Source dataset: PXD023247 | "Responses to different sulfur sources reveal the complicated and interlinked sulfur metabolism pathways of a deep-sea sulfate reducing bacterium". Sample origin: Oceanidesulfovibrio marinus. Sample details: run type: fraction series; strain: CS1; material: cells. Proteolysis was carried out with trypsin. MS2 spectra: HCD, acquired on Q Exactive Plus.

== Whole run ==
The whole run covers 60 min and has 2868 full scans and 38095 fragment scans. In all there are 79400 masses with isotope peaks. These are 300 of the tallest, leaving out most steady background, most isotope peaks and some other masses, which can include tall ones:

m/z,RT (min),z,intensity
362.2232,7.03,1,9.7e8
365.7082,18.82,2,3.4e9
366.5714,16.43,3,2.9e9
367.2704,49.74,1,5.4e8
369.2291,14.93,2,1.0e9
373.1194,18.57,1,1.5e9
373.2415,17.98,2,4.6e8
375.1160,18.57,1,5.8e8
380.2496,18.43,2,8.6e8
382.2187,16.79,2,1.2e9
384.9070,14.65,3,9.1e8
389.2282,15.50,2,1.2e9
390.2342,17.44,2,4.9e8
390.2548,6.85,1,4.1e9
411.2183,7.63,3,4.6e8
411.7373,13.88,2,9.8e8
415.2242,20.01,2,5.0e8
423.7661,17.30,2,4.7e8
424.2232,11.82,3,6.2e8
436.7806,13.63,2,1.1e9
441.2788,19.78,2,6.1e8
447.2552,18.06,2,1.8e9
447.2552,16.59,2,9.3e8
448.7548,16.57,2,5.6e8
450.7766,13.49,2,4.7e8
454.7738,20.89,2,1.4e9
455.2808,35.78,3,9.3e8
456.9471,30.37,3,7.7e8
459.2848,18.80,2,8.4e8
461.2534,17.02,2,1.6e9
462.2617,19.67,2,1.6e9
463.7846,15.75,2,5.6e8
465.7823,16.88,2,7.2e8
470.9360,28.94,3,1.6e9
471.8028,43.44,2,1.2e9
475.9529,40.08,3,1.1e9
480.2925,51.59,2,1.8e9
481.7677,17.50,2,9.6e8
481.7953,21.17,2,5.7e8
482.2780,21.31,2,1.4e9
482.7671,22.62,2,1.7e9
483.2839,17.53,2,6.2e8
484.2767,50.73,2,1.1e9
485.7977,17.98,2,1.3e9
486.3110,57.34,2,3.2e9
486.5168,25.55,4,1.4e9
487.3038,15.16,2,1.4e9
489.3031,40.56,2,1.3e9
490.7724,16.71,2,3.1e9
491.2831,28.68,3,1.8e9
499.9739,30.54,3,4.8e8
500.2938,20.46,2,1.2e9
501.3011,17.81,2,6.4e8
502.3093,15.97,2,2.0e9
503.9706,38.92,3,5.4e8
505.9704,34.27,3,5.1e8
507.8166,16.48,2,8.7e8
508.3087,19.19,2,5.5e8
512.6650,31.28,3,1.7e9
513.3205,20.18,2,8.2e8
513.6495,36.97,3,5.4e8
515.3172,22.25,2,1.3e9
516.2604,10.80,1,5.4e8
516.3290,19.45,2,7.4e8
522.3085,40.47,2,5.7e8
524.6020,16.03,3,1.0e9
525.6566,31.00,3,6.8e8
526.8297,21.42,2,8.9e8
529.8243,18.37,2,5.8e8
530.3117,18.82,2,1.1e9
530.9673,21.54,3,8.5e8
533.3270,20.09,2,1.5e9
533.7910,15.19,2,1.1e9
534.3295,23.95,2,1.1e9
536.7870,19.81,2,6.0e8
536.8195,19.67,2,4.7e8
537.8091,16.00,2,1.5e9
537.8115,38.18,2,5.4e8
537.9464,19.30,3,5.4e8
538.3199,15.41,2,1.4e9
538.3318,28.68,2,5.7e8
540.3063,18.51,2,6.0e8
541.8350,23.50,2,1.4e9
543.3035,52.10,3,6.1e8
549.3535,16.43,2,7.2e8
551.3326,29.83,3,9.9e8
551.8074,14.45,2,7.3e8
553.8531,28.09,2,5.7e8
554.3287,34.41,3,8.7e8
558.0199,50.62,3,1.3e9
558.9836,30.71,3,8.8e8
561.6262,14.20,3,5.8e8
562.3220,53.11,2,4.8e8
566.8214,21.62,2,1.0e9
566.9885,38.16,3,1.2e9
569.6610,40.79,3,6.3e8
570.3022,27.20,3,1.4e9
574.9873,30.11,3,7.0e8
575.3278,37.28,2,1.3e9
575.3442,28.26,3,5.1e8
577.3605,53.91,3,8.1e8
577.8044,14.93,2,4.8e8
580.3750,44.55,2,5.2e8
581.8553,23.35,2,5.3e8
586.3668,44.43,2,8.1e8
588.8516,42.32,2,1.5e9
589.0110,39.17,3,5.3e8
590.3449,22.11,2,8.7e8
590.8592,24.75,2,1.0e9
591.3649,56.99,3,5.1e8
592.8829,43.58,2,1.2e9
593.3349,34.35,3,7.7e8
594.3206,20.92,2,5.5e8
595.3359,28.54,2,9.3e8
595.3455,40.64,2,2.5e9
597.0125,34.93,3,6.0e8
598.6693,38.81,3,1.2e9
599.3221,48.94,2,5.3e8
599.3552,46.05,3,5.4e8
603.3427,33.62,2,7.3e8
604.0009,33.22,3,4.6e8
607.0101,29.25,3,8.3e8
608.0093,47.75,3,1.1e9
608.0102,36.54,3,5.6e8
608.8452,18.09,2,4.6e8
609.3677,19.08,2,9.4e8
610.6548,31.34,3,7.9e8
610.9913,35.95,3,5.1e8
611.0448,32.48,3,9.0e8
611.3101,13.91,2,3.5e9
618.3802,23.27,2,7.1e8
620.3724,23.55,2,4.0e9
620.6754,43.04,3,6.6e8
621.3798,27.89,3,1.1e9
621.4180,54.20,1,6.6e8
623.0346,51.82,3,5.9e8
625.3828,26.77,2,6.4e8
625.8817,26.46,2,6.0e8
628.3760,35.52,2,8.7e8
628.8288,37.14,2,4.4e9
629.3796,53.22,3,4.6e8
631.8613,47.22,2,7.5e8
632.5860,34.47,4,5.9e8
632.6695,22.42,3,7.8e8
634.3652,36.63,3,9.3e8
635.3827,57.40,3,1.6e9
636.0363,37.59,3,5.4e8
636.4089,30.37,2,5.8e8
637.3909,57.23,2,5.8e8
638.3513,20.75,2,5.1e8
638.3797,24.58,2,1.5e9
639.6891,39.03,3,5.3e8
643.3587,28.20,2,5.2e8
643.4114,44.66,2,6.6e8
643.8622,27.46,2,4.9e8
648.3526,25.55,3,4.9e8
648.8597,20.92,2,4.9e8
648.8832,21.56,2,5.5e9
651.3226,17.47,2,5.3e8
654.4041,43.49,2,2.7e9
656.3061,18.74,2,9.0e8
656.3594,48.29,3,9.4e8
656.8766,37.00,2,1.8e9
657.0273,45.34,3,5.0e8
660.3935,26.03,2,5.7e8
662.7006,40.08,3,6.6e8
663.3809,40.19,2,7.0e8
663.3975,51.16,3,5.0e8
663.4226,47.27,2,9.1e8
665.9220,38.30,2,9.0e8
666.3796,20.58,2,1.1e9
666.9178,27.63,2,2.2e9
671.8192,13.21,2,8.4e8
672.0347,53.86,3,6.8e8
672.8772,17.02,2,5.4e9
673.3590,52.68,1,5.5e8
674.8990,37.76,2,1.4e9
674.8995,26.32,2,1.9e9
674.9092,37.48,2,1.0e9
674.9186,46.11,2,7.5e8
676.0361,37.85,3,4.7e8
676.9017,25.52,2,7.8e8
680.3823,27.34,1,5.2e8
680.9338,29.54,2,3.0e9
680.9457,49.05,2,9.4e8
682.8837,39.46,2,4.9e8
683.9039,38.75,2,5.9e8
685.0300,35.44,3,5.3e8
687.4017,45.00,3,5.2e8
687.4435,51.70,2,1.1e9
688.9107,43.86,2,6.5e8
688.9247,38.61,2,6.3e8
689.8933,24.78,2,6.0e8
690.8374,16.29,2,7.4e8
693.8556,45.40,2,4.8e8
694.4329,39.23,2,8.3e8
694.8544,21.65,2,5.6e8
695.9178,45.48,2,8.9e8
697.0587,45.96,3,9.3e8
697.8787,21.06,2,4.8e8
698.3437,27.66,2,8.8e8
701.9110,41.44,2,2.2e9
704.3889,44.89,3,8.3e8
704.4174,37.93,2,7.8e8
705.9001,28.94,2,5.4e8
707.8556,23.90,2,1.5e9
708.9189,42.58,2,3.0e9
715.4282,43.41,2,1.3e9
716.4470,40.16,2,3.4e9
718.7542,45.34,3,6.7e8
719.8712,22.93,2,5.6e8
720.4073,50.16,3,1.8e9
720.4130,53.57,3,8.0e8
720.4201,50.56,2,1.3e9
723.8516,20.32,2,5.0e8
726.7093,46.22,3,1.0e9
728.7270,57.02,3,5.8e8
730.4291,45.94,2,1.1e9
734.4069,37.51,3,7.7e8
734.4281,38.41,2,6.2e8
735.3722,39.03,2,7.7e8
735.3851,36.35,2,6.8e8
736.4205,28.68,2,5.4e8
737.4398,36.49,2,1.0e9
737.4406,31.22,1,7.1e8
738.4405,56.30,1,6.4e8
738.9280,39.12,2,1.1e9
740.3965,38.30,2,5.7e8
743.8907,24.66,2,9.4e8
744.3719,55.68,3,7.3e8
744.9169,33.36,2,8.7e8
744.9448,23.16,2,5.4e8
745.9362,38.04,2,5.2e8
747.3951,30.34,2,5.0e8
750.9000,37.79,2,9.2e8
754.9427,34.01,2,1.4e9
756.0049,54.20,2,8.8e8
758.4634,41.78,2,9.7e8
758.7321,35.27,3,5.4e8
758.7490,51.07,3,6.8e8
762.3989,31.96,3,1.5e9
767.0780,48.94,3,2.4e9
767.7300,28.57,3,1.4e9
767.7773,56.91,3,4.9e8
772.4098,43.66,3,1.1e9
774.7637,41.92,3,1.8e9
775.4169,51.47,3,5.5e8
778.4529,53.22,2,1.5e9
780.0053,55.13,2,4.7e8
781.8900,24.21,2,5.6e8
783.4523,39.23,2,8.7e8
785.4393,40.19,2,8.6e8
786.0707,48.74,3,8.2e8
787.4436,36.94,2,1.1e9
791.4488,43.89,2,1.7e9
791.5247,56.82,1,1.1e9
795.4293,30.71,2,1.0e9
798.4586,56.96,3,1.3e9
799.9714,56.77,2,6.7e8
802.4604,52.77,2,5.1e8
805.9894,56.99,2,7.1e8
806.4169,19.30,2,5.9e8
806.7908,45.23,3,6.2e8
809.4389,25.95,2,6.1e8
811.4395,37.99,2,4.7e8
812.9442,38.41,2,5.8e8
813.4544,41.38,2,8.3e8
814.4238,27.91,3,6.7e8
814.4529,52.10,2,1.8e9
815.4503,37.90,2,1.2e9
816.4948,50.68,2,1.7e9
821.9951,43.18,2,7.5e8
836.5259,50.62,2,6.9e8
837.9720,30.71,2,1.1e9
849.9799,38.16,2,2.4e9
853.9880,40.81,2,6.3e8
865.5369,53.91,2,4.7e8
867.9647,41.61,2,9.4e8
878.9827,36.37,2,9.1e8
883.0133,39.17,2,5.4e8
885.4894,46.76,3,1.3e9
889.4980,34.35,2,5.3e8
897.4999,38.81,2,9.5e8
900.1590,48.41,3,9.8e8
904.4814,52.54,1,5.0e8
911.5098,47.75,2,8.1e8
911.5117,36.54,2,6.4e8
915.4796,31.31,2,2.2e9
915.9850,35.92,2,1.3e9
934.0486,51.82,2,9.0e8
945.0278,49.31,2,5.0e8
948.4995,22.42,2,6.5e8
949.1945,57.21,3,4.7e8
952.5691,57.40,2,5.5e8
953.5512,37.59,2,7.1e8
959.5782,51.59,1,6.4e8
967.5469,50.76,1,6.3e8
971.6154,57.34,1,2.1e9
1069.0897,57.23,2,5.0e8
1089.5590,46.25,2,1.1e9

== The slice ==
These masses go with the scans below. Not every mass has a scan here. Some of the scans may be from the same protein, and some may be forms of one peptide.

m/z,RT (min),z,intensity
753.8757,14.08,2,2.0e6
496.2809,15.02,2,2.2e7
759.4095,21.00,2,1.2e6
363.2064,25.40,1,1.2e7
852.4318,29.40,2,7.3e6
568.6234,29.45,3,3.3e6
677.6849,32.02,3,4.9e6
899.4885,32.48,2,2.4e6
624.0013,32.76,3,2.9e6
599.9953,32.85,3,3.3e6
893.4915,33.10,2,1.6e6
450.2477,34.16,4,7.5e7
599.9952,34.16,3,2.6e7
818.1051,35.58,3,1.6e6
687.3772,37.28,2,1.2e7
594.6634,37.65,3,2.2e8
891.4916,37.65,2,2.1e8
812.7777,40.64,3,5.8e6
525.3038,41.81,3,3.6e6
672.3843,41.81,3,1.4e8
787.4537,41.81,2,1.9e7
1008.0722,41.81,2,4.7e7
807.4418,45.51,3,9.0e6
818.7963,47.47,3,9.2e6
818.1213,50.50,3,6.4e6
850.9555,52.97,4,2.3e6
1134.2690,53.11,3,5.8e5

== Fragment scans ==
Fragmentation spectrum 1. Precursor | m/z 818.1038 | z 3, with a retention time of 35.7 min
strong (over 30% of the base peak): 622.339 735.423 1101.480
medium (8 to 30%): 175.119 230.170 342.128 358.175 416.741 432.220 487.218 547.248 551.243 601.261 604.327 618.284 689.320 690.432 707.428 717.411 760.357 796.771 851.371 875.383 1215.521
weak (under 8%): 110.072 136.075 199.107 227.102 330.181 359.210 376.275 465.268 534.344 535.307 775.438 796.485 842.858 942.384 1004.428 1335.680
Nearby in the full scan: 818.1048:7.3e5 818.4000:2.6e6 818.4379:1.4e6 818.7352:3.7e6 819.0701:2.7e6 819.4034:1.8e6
Likeliest peptide: (tmt)-M(ox)QLGIETPLYM(ox)SHGVASK(tmt), low, 60%
Fragment matches:
- 110.072: imm. H
- 136.075: imm. Y
- 230.170: tag ion
- 376.275: y1
- 534.344: y3
- 690.432: y5
- 796.771: parent-CH4SO+++

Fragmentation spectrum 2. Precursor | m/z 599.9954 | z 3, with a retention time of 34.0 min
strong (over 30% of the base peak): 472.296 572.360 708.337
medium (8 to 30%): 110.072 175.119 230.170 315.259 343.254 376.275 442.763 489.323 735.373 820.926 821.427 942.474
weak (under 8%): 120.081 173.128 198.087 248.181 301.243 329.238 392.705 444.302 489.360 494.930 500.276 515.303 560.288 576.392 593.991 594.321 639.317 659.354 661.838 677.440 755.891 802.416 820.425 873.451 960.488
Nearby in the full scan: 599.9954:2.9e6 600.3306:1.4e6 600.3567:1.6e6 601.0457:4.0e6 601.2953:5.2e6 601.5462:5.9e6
Likeliest peptide: (tmt)-DTDM(ox)TAQLTSIK(tmt), high, 90%
Fragment matches:
- 230.170: tag ion
- 376.275: y1
- 489.360: y2
- 576.392: y3
- 593.991: parent-H2O+++
- 594.321: parent-NH3+++
- 677.440: y4

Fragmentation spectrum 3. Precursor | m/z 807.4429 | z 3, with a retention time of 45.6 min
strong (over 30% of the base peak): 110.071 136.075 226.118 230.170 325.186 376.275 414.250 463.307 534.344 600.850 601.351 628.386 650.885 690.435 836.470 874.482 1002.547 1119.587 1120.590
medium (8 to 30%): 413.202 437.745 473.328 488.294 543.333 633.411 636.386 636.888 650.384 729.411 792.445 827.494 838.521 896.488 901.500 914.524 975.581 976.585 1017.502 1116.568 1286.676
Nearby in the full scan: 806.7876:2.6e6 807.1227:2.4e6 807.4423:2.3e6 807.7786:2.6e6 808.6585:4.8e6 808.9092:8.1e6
Likeliest peptide: (tmt)-MQLGIETPLYMSHGVASK(tmt), very high, 99%
Fragment matches:
- 110.071: imm. H
- 136.075: imm. Y
- 230.170: tag ion
- 376.275: y1
- 414.250: y6++
- 463.307: y2
- 534.344: y3
- 633.411: y4
- 690.435: y5
- 827.494: y6
- 901.500: b6
- 914.524: y7
- 1002.547: b7
Looks chimeric with: (tmt)-LLGDPIHPQVPADPEFSK(tmt)/3 at m/z 806.79, with b4 628.386, y5 836.470, b6 838.521, b7 975.581, y8 1119.587

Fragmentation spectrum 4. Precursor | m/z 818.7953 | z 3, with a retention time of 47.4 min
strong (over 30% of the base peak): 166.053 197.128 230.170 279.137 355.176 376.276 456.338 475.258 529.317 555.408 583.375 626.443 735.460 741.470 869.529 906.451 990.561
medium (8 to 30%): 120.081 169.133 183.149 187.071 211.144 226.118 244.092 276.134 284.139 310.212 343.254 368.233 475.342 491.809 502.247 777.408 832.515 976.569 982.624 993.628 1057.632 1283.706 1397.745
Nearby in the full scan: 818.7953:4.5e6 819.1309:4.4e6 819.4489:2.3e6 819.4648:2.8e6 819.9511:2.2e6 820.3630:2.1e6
Likeliest peptide: (tmt)-LIVADQIADDNPQK(tmt)PVLM(ox), very high, 99%
Fragment matches:
- 166.053: y1
- 169.133: int PV-CO
- 187.071: int AD
- 197.128: int PV
- 226.118: int PQ
- 230.170: tag ion
- 244.092: int DQ
- 279.137: y2
- 310.212: int PVL
- 343.254: b1
- 456.338: b2
- 475.258: y4
- 529.317: y7++
- 555.408: b3
- 583.375: int PQK(tmt)
- 626.443: b4
- 741.470: b5
- 832.515: y5
- 869.529: b6
- 906.451: y14-NH3++
- 990.561: b14++
- 993.628: y7-CH4SO
- 1057.632: y7
- 1283.706: b10
- 1397.745: b11

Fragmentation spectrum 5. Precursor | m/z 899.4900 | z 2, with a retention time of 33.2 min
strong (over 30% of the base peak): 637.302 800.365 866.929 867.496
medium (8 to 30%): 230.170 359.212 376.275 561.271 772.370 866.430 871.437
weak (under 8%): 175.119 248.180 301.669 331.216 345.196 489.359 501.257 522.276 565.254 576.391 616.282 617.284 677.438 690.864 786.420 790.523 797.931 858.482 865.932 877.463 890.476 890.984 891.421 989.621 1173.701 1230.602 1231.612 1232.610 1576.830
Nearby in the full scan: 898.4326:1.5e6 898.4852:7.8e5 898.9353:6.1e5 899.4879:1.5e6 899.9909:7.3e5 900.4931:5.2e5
Same neutral mass as scan 2, in a different charge state. Shared peaks include scan 2's y1, y2, y3 and y4.
Likeliest peptide: (tmt)-DTDM(ox)TAQLTSIK(tmt), high, 90%
Fragment matches:
- 230.170: tag ion
- 345.196: b1
- 376.275: y1
- 489.359: y2
- 561.271: b3
- 576.391: y3
- 677.438: y4
- 790.523: y5
- 890.476: parent-H2O++
- 890.984: parent-H2O++ M+1
- 989.621: y7
- 1173.701: y9-CH4SO

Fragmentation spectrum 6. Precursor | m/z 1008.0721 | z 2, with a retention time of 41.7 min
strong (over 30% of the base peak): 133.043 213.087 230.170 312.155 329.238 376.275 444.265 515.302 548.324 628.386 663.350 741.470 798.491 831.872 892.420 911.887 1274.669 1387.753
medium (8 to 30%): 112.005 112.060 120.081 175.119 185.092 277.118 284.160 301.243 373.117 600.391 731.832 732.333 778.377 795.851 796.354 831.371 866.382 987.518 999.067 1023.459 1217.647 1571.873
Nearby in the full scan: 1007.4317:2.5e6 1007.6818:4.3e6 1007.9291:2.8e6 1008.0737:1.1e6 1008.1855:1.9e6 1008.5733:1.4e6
Likeliest peptide: (tmt)-VDAIIGPTTSGNTLAVTR, high, 90%
Fragment matches:
- 175.119: y1
- 230.170: tag ion
- 301.243: a1
- 329.238: b1
- 444.265: b2
- 515.302: b3
- 600.391: a4
- 628.386: b4
- 741.470: b5
- 798.491: b6
- 999.067: parent-H2O++
- 1217.647: y12
- 1274.669: y13
- 1387.753: y14
- 1571.873: y16

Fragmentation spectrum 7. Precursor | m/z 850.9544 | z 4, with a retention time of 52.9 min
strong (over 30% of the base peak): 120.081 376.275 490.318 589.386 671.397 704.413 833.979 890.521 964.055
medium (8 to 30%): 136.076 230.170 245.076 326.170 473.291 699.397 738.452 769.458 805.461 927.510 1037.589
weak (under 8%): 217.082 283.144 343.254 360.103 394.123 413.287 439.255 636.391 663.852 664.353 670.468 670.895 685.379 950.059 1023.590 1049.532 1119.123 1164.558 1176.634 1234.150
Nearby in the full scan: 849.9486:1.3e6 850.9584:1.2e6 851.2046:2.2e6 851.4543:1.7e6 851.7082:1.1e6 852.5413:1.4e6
Likeliest peptide: (tmt)-LNAGGGLDGK(tmt)PVELFFYDDETDVNK(tmt), very high, 99%
Fragment matches:
- 120.081: imm. F
- 136.076: imm. Y
- 217.082: int TD
- 230.170: tag ion
- 245.076: int DE
- 326.170: int PVE
- 343.254: b1
- 360.103: int DDE
- 376.275: y1
- 394.123: int YDD
- 439.255: int PVEL
- 473.291: y2-NH3
- 490.318: y2
- 589.386: y3
- 671.397: b10++
- 699.397: b6
- 704.413: y4
- 769.458: b12++
- 805.461: y5
- 833.979: b13++
- 890.521: b14++
- 927.510: b8
- 964.055: b15++
- 1037.589: b16++
- 1049.532: y7
- 1119.123: b17++
- 1164.558: y8
- 1176.634: b18++
- 1234.150: b19++

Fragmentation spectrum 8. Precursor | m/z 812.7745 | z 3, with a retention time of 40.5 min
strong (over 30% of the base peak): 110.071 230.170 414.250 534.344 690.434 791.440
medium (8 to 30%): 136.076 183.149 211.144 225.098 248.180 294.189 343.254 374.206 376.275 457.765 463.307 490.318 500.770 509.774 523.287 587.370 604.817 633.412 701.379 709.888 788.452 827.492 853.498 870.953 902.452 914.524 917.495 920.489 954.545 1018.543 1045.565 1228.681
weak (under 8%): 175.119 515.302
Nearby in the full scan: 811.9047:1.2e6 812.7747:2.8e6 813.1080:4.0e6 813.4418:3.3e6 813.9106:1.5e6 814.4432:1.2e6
Relative to scan 3, the neutral mass is about 15.99 Da heavier. Recurring here: that scan's y1, y2, y3, y4, y5, y6, y6++ and y7. Shifted by that mass: that scan's b6 to 917.495, b7 to 1018.543.
Likeliest peptide: (tmt)-M(ox)QLGIETPLYMSHGVASK(tmt), very high, 99%
Fragment matches:
- 110.071: imm. H
- 136.076: imm. Y
- 183.149: int PL-CO
- 211.144: int PL
- 225.098: int SH
- 230.170: tag ion
- 374.206: int PLY
- 376.275: y1
- 414.250: y6++
- 457.765: y7++
- 463.307: y2
- 523.287: y8++
- 534.344: y3
- 604.817: y9++
- 633.412: y4
- 690.434: y5
- 701.379: y11-NH3++
- 709.888: y11++
- 788.452: b5
- 791.440: parent-CH4SO+++
- 827.492: y6
- 853.498: b6-CH4SO
- 902.452: b14++
- 914.524: y7
- 917.495: b6
- 954.545: b7-CH4SO
- 1018.543: b7
- 1045.565: y8
- 1228.681: b9

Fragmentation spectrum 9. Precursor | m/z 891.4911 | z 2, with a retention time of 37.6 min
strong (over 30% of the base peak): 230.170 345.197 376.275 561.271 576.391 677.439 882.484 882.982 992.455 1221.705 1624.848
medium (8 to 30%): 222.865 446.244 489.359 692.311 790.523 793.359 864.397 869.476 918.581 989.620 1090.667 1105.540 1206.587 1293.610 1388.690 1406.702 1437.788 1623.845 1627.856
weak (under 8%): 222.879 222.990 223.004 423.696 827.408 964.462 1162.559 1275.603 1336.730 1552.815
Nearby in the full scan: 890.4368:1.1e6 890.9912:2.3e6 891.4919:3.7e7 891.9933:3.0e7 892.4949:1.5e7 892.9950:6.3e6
Against scan 2, this peptide measures about 16.00 Da lighter. Shared peaks include that scan's y1, y2, y3 and y4.
Likeliest peptide: (tmt)-DTDMTAQLTSIK(tmt), very high, 99%
Fragment matches:
- 230.170: tag ion
- 345.197: b1
- 376.275: y1
- 446.244: b2
- 489.359: y2
- 561.271: b3
- 576.391: y3
- 677.439: y4
- 692.311: b4
- 790.523: y5
- 793.359: b5
- 864.397: b6
- 882.484: parent-H2O++
- 882.982: parent-NH3++
- 918.581: y6
- 964.462: a7
- 989.620: y7
- 992.455: b7
- 1090.667: y8
- 1105.540: b8
- 1206.587: b9
- 1221.705: y9
- 1275.603: b10-H2O
- 1293.610: b10
- 1336.730: y10
- 1388.690: b11-H2O
- 1406.702: b11
- 1437.788: y11

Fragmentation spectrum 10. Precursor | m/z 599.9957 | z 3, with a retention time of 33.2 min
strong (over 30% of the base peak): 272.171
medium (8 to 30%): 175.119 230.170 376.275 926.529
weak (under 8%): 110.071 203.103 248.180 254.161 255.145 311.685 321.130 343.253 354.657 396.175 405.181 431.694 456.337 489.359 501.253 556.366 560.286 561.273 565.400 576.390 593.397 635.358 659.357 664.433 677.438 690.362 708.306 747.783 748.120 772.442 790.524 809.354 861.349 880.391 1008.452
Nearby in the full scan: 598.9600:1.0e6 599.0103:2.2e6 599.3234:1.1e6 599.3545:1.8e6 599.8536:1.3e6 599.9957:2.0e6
Same neutral mass as scan 5, at another charge and at about the same time. Recurring here: scan 5's b3, y1, y2, y3, y4 and y5.
Likeliest peptide: (tmt)-DTDM(ox)TAQLTSIK(tmt), very high, 99%
Fragment matches:
- 230.170: tag ion
- 376.275: y1
- 489.359: y2
- 561.273: b3
- 576.390: y3
- 677.438: y4
- 708.306: b4
- 790.524: y5
- 809.354: b5
- 880.391: b6
- 1008.452: b7

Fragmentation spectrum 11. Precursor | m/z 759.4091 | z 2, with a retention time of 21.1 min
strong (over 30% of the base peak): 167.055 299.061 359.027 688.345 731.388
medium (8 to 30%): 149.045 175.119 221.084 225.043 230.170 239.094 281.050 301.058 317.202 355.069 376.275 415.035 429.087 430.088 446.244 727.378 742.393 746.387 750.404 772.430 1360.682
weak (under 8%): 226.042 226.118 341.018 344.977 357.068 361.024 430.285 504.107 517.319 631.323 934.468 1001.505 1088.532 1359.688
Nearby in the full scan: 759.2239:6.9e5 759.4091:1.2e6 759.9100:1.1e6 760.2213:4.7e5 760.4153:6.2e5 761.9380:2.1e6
Likeliest peptide: (tmt)-SLSGGDTSPQALR, high, 85%
Fragment matches:
- 175.119: y1
- 230.170: tag ion
- 317.202: b1
- 430.285: b2
- 517.319: b3
- 746.387: b6
- 750.404: parent-H2O++
- 772.430: y7
- 934.468: b8
- 1001.505: y10
- 1088.532: y11

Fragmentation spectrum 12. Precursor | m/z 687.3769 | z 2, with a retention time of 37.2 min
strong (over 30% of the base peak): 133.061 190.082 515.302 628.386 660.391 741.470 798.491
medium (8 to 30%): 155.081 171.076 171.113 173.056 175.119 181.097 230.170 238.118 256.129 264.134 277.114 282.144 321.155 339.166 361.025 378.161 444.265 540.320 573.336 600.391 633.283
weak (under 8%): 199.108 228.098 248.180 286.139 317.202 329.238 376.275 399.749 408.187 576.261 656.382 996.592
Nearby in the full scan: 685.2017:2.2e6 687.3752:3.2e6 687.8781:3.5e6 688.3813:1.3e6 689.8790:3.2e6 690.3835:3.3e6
Compared with scan 6, this peptide measures about 641.39 Da lighter. Shared peaks include scan 6's b1, b2, b3, b4, b5 and b6. Moved by the same mass: scan 6's y12 to 576.261 (y6 here), y13 to 633.283 (y7 here).
Likeliest peptide: (tmt)-VDAIIGPTTSGN, very high, 99%
Fragment matches:
- 133.061: y1
- 155.081: int GP
- 171.113: int IG
- 173.056: y2-NH3
- 181.097: int PT-H2O
- 190.082: y2
- 199.108: int PT
- 230.170: tag ion
- 238.118: int GPT-H2O
- 256.129: int GPT
- 277.114: y3
- 329.238: b1
- 378.161: y4
- 444.265: b2
- 515.302: b3
- 576.261: y6
- 600.391: a4
- 628.386: b4
- 633.283: y7
- 741.470: b5
- 798.491: b6
- 996.592: b8

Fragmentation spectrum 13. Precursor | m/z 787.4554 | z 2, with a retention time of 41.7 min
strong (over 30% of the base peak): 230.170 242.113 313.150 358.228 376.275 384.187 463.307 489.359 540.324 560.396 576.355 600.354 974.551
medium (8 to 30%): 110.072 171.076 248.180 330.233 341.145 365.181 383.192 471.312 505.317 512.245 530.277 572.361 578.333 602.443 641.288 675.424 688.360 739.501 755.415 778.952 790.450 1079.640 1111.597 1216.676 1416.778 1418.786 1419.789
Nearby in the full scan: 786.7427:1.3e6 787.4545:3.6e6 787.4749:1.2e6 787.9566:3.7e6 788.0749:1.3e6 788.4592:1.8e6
Likeliest peptide: (tmt)-QLEPWLDSK(tmt), very high, 99%
Fragment matches:
- 230.170: tag ion
- 330.233: a1
- 358.228: b1
- 376.275: y1
- 463.307: y2
- 471.312: b2
- 572.361: a3
- 578.333: y3
- 600.354: b3
- 974.551: y6
- 1111.597: b7
- 1216.676: y8

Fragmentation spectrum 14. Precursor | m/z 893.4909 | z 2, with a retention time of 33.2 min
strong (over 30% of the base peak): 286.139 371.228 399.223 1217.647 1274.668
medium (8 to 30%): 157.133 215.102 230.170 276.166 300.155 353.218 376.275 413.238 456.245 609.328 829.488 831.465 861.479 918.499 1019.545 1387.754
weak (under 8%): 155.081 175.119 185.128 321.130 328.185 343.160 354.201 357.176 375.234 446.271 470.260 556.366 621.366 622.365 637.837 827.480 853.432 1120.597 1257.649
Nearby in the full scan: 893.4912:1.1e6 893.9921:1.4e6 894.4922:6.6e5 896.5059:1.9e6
Compared with scan 6, this peptide measures about 229.16 Da lighter. Shared peaks include that scan's y1, y12, y13 and y14. Shifted by that mass: that scan's b2 to 215.102, b3 to 286.139, b4 to 399.223.
Likeliest peptide: VDAIIGPTTSGNTLAVTR, very high, 99%
Fragment matches:
- 155.081: int GP
- 157.133: int AI-CO
- 175.119: y1
- 185.128: int AI
- 215.102: b2
- 276.166: y2
- 286.139: b3
- 300.155: int DAI
- 357.176: int GPTT
- 371.228: a4
- 375.234: y3
- 399.223: b4
- 413.238: int DAII
- 446.271: y4
- 609.328: y12++
- 637.837: y13++
- 831.465: y8
- 918.499: y9
- 1019.545: y10
- 1120.597: y11
- 1217.647: y12
- 1257.649: y13-NH3
- 1274.668: y13
- 1387.754: y14

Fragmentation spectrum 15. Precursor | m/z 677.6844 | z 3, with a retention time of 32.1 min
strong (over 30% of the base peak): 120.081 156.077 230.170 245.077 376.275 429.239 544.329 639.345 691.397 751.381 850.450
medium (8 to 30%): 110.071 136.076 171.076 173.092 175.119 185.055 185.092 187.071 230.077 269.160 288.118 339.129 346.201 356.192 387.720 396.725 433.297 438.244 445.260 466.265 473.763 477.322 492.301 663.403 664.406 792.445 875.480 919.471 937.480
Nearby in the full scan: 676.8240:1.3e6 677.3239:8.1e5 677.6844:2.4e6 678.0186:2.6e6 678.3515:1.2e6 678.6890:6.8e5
Likeliest peptide: no confident match

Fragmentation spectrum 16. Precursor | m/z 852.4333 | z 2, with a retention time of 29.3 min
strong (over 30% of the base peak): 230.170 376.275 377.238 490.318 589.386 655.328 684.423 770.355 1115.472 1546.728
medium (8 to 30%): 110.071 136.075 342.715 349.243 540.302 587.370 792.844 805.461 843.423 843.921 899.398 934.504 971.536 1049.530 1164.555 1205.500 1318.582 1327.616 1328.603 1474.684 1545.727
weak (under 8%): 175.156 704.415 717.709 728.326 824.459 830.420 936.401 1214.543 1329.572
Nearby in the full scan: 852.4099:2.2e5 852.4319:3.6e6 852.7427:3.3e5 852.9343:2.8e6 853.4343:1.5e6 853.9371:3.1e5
Relative to scan 7, the neutral mass is about 1696.94 Da lighter. Shared peaks include scan 7's y1, y2, y3, y4, y5, y7 and y8.
Likeliest peptide: (tmt)-FYDDETDVNK(tmt), very high, 99%
Fragment matches:
- 136.075: imm. Y
- 230.170: tag ion
- 349.243: a1
- 376.275: y1
- 377.238: b1
- 490.318: y2
- 540.302: b2
- 589.386: y3
- 655.328: b3
- 704.415: y4
- 770.355: b4
- 805.461: y5
- 843.423: parent-H2O++
- 843.921: parent-NH3++
- 899.398: b5
- 934.504: y6
- 1049.530: y7
- 1115.472: b7
- 1164.555: y8
- 1214.543: b8
- 1327.616: y9

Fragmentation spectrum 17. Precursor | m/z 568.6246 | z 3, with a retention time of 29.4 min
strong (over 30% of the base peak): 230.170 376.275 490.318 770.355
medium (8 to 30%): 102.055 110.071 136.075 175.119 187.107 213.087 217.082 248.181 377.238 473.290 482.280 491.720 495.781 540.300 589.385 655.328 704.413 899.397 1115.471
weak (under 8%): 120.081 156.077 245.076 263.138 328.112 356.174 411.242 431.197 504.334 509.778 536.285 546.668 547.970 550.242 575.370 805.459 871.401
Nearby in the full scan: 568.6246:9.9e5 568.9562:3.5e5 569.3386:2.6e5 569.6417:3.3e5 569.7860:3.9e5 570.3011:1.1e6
The same neutral mass as scan 16, at another charge and at about the same time. The peaks in common include scan 16's b4, b5, b7, y1, y2, y3, y4 and y5.
Likeliest peptide: (tmt)-FYDDETDVNK(tmt), very high, 99%
Fragment matches:
- 102.055: imm. E
- 120.081: imm. F
- 136.075: imm. Y
- 217.082: int TD
- 230.170: tag ion
- 245.076: int DE
- 376.275: y1
- 377.238: b1
- 473.290: y2-NH3
- 490.318: y2
- 540.300: b2
- 589.385: y3
- 655.328: b3
- 704.413: y4
- 770.355: b4
- 805.459: y5
- 871.401: a5
- 899.397: b5
- 1115.471: b7

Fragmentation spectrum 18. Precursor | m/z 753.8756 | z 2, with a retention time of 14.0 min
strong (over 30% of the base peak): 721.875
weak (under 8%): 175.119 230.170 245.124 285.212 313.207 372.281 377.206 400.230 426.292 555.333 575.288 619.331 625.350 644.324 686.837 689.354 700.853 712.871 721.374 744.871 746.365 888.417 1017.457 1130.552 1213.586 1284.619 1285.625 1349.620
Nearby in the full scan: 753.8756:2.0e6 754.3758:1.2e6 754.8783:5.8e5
Likeliest peptide: (tmt)-M(ox)LEPSEGNAASR, high, 90%
Fragment matches:
- 175.119: y1
- 230.170: tag ion
- 245.124: y2-NH3
- 377.206: b1
- 426.292: b2-CH4SO
- 555.333: b3-CH4SO
- 575.288: y6
- 619.331: b3
- 721.875: parent-CH4SO++
- 744.871: parent-H2O++
- 888.417: y9
- 1017.457: y10
- 1130.552: y11

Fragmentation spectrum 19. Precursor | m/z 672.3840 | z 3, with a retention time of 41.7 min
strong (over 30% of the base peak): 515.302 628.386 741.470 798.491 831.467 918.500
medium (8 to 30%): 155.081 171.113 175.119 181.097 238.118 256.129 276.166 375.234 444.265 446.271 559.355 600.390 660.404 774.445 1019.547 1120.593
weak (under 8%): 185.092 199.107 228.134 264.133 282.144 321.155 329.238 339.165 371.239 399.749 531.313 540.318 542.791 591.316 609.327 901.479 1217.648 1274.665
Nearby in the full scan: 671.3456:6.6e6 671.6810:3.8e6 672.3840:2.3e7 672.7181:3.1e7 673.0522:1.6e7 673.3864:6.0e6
Same neutral mass as scan 6, in a different charge state and at about the same time. The peaks in common include scan 6's b2, b3, b4, b5, b6, y1, y12 and y13.
Likeliest peptide: (tmt)-VDAIIGPTTSGNTLAVTR, very high, 99%
Fragment matches:
- 155.081: int GP
- 171.113: int IG
- 175.119: y1
- 181.097: int PT-H2O
- 199.107: int PT
- 238.118: int GPT-H2O
- 256.129: int GPT
- 276.166: y2
- 329.238: b1
- 375.234: y3
- 444.265: b2
- 446.271: y4
- 515.302: b3
- 559.355: y5
- 600.390: a4
- 609.327: y12++
- 628.386: b4
- 660.404: y6
- 741.470: b5
- 774.445: y7
- 798.491: b6
- 831.467: y8
- 901.479: y9-NH3
- 918.500: y9
- 1019.547: y10
- 1120.593: y11
- 1217.648: y12
- 1274.665: y13

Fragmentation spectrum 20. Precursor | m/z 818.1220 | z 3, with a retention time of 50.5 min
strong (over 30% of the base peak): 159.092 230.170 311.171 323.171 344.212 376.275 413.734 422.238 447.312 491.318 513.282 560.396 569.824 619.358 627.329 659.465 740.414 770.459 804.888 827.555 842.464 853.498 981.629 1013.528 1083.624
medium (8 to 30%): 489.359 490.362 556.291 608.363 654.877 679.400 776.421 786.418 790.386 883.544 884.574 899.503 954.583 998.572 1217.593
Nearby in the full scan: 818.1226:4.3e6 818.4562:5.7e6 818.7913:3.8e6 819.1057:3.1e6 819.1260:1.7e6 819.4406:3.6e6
Likeliest peptide: (tmt)-NPDAIIC(cam)WGTNPGPAVIAK(tmt), very high, 99%
Fragment matches:
- 159.092: imm. W
- 230.170: tag ion
- 323.171: int PGPA
- 344.212: b1
- 376.275: y1
- 422.238: int PGPAV
- 447.312: y2
- 491.318: y8++
- 556.291: b3
- 560.396: y3
- 627.329: b4
- 659.465: y4
- 740.414: b5
- 827.555: y6
- 853.498: b6
- 884.574: y7
- 981.629: y8
- 1013.528: b7

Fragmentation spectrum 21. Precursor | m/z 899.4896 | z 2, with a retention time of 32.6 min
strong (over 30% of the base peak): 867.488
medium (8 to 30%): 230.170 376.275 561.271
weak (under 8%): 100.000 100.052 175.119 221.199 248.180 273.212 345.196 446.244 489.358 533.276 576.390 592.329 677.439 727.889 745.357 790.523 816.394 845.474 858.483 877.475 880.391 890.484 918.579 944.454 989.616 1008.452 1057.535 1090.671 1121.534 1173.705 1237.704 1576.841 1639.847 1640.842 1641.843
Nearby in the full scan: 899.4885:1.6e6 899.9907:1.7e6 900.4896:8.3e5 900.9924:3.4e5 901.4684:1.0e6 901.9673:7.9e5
The same neutral mass as scan 2, in a different charge state. The peaks in common include scan 2's y1, y2, y3 and y4.
Likeliest peptide: (tmt)-DTDM(ox)TAQLTSIK(tmt), very high, 99%
Fragment matches:
- 230.170: tag ion
- 345.196: b1
- 376.275: y1
- 446.244: b2
- 489.358: y2
- 533.276: a3
- 561.271: b3
- 576.390: y3
- 677.439: y4
- 745.357: b5-CH4SO
- 790.523: y5
- 816.394: b6-CH4SO
- 867.488: parent-CH4SO++
- 880.391: b6
- 890.484: parent-H2O++
- 918.579: y6
- 944.454: b7-CH4SO
- 989.616: y7
- 1008.452: b7
- 1057.535: b8-CH4SO
- 1090.671: y8
- 1121.534: b8
- 1173.705: y9-CH4SO
- 1237.704: y9

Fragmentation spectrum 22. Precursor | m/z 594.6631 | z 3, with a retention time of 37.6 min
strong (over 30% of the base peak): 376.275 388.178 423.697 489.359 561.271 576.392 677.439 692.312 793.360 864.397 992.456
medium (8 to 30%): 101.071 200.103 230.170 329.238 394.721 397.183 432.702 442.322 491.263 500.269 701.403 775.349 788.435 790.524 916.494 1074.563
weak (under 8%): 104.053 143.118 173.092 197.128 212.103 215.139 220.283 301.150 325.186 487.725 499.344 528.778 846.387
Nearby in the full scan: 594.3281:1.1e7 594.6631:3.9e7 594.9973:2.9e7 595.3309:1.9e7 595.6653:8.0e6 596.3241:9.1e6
The same neutral mass as scan 9, in a different charge state and at about the same time. The peaks in common include that scan's b5, b6, b7, y1, y2, y3, y4 and y5.
Likeliest peptide: (tmt)-DTDMTAQLTSIK(tmt), very high, 99%
Fragment matches:
- 101.071: imm. Q
- 104.053: imm. M
- 173.092: int TA
- 197.128: int LT-H2O
- 200.103: int AQ
- 215.139: int LT
- 230.170: tag ion
- 301.150: int TAQ
- 376.275: y1
- 489.359: y2
- 561.271: b3
- 576.392: y3
- 677.439: y4
- 692.312: b4
- 775.349: b5-H2O
- 790.524: y5
- 793.360: b5
- 846.387: b6-H2O
- 864.397: b6
- 992.456: b7

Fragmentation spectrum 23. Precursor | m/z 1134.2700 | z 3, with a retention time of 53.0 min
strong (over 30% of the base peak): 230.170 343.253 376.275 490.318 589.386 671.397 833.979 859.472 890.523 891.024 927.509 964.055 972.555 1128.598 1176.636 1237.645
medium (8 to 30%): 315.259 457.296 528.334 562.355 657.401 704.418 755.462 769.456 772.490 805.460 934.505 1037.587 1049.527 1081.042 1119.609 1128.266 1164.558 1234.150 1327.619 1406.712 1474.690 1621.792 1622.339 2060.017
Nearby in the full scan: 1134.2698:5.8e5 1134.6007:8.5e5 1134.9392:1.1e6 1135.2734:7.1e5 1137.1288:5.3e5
The same neutral mass as scan 7, in a different charge state and at about the same time. Shared peaks include that scan's b19++, y1, y2, y3, y4, y5, y7 and y8.
Likeliest peptide: (tmt)-LNAGGGLDGK(tmt)PVELFFYDDETDVNK(tmt), very high, 98%
Fragment matches:
- 230.170: tag ion
- 315.259: a1
- 343.253: b1
- 376.275: y1
- 457.296: b2
- 490.318: y2
- 528.334: b3
- 589.386: y3
- 671.397: b10++
- 704.418: y4
- 769.456: b12++
- 805.460: y5
- 833.979: b13++
- 890.523: b14++
- 891.024: b14++ M+1
- 927.509: b8
- 934.505: y6
- 964.055: b15++
- 1037.587: b16++
- 1049.527: y7
- 1128.266: parent-H2O+++
- 1128.598: parent-NH3+++
- 1164.558: y8
- 1176.636: b18++
- 1234.150: b19++
- 1237.645: y17++
- 1327.619: y9
- 1406.712: b22++
- 1474.690: y10
- 2060.017: y15

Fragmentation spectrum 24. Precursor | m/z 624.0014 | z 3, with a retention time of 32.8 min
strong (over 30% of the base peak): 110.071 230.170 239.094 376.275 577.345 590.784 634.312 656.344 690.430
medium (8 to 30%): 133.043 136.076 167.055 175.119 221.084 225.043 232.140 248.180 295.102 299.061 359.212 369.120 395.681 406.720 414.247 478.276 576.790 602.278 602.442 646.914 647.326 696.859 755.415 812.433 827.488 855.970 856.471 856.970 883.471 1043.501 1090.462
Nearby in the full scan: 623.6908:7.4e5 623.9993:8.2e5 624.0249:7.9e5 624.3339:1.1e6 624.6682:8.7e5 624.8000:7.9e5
Likeliest peptide: (tmt)-EPAEVGAC(cam)HIVFVGR, very high, 99%
Fragment matches:
- 110.071: imm. H
- 133.043: imm. C(cam)
- 175.119: y1
- 230.170: tag ion
- 232.140: y2
- 359.212: b1
- 414.247: y7++
- 478.276: y4
- 577.345: y5
- 590.784: b9++
- 647.326: b10++
- 656.344: b4
- 690.430: y6
- 696.859: b11++
- 755.415: b5
- 812.433: b6
- 827.488: y7
- 883.471: b7
- 1043.501: b8

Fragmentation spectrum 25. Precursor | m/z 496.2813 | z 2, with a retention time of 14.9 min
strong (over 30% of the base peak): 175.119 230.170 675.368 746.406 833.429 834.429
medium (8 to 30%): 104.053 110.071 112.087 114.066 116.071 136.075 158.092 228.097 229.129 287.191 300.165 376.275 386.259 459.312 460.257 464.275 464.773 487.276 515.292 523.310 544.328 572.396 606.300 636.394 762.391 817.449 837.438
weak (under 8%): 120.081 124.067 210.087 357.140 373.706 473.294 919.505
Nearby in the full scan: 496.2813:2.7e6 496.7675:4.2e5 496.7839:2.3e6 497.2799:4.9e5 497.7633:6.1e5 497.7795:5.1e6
Likeliest peptide: (tmt)-GVSAMAAR, very high, 99%
Fragment matches:
- 104.053: imm. M
- 112.087: imm. R-NH3
- 158.092: y1-NH3
- 175.119: y1
- 229.129: y2-NH3
- 230.170: tag ion
- 287.191: b1
- 300.165: y3-NH3
- 386.259: b2
- 473.294: b3
- 487.276: parent-H2O++
- 544.328: b4
- 606.300: y6
- 675.368: b5
- 746.406: b6
- 817.449: b7

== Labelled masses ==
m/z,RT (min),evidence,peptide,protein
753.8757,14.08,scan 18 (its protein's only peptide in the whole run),(tmt)-M(ox)LEPSEGNAASR,HDOD domain-containing protein (A0ABX6NC28) (rests on one peptide)
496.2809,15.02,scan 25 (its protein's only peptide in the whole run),(tmt)-GVSAMAAR,Chemotaxis protein (A0A6P1ZG52) (rests on one peptide)
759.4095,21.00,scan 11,(tmt)-SLSGGDTSPQALR,ABC transporter substrate-binding protein (A0ABX6NF42)
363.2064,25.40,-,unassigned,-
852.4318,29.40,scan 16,(tmt)-FYDDETDVNK(tmt),ABC transporter substrate-binding protein (A0ABX6NF42)
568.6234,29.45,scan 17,(tmt)-FYDDETDVNK(tmt),ABC transporter substrate-binding protein (A0ABX6NF42)
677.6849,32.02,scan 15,unassigned,-
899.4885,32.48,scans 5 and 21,(tmt)-DTDM(ox)TAQLTSIK(tmt),ABC transporter substrate-binding protein (A0ABX6NF42)
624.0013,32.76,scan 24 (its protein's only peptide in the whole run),(tmt)-EPAEVGAC(cam)HIVFVGR,YfiR family protein (A0A6P1ZG69) (rests on one peptide)
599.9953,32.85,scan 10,(tmt)-DTDM(ox)TAQLTSIK(tmt),ABC transporter substrate-binding protein (A0ABX6NF42)
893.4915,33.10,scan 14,VDAIIGPTTSGNTLAVTR,ABC transporter substrate-binding protein (A0ABX6NF42)
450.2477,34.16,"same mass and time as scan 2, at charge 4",(tmt)-DTDM(ox)TAQLTSIK(tmt),ABC transporter substrate-binding protein (A0ABX6NF42)
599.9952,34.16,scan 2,(tmt)-DTDM(ox)TAQLTSIK(tmt),ABC transporter substrate-binding protein (A0ABX6NF42)
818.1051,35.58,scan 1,(tmt)-M(ox)QLGIETPLYM(ox)SHGVASK(tmt) (uncertain),"ABC transporter substrate-binding protein (A0ABX6NF42), if the peptide is right"
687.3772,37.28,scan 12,(tmt)-VDAIIGPTTSGN,ABC transporter substrate-binding protein (A0ABX6NF42)
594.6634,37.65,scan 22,(tmt)-DTDMTAQLTSIK(tmt),ABC transporter substrate-binding protein (A0ABX6NF42)
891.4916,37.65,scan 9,(tmt)-DTDMTAQLTSIK(tmt),ABC transporter substrate-binding protein (A0ABX6NF42)
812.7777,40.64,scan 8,(tmt)-M(ox)QLGIETPLYMSHGVASK(tmt),ABC transporter substrate-binding protein (A0ABX6NF42)
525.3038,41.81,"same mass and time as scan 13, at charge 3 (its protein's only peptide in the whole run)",(tmt)-QLEPWLDSK(tmt),Anti-sigma factor antagonist (A0A6P1ZQF7) (rests on one peptide)
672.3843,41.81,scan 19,(tmt)-VDAIIGPTTSGNTLAVTR,ABC transporter substrate-binding protein (A0ABX6NF42)
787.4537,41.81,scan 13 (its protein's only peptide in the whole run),(tmt)-QLEPWLDSK(tmt),Anti-sigma factor antagonist (A0A6P1ZQF7) (rests on one peptide)
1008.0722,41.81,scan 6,(tmt)-VDAIIGPTTSGNTLAVTR,ABC transporter substrate-binding protein (A0ABX6NF42)
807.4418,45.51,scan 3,(tmt)-MQLGIETPLYMSHGVASK(tmt),ABC transporter substrate-binding protein (A0ABX6NF42)
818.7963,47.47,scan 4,(tmt)-LIVADQIADDNPQK(tmt)PVLM(ox),ABC transporter substrate-binding protein (A0ABX6NF42)
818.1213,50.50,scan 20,(tmt)-NPDAIIC(cam)WGTNPGPAVIAK(tmt),ABC transporter substrate-binding protein (A0ABX6NF42)
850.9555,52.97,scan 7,(tmt)-LNAGGGLDGK(tmt)PVELFFYDDETDVNK(tmt),ABC transporter substrate-binding protein (A0ABX6NF42)
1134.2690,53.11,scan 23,(tmt)-LNAGGGLDGK(tmt)PVELFFYDDETDVNK(tmt),ABC transporter substrate-binding protein (A0ABX6NF42)

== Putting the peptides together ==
- Scans 2, 3, 4, 5, 6, 7, 8, 9, 10, 11, 12, 14, 16, 17, 19, 20, 21, 22 and 23: 9 peptides of ABC transporter substrate-binding protein (E8L03_09810, A0ABX6NF42). These scans cover residues 61-85, 99-116, 206-217, 220-238, 241-258, 278-295 and 328-340 of its 385 residues. Scan 1 may belong here too.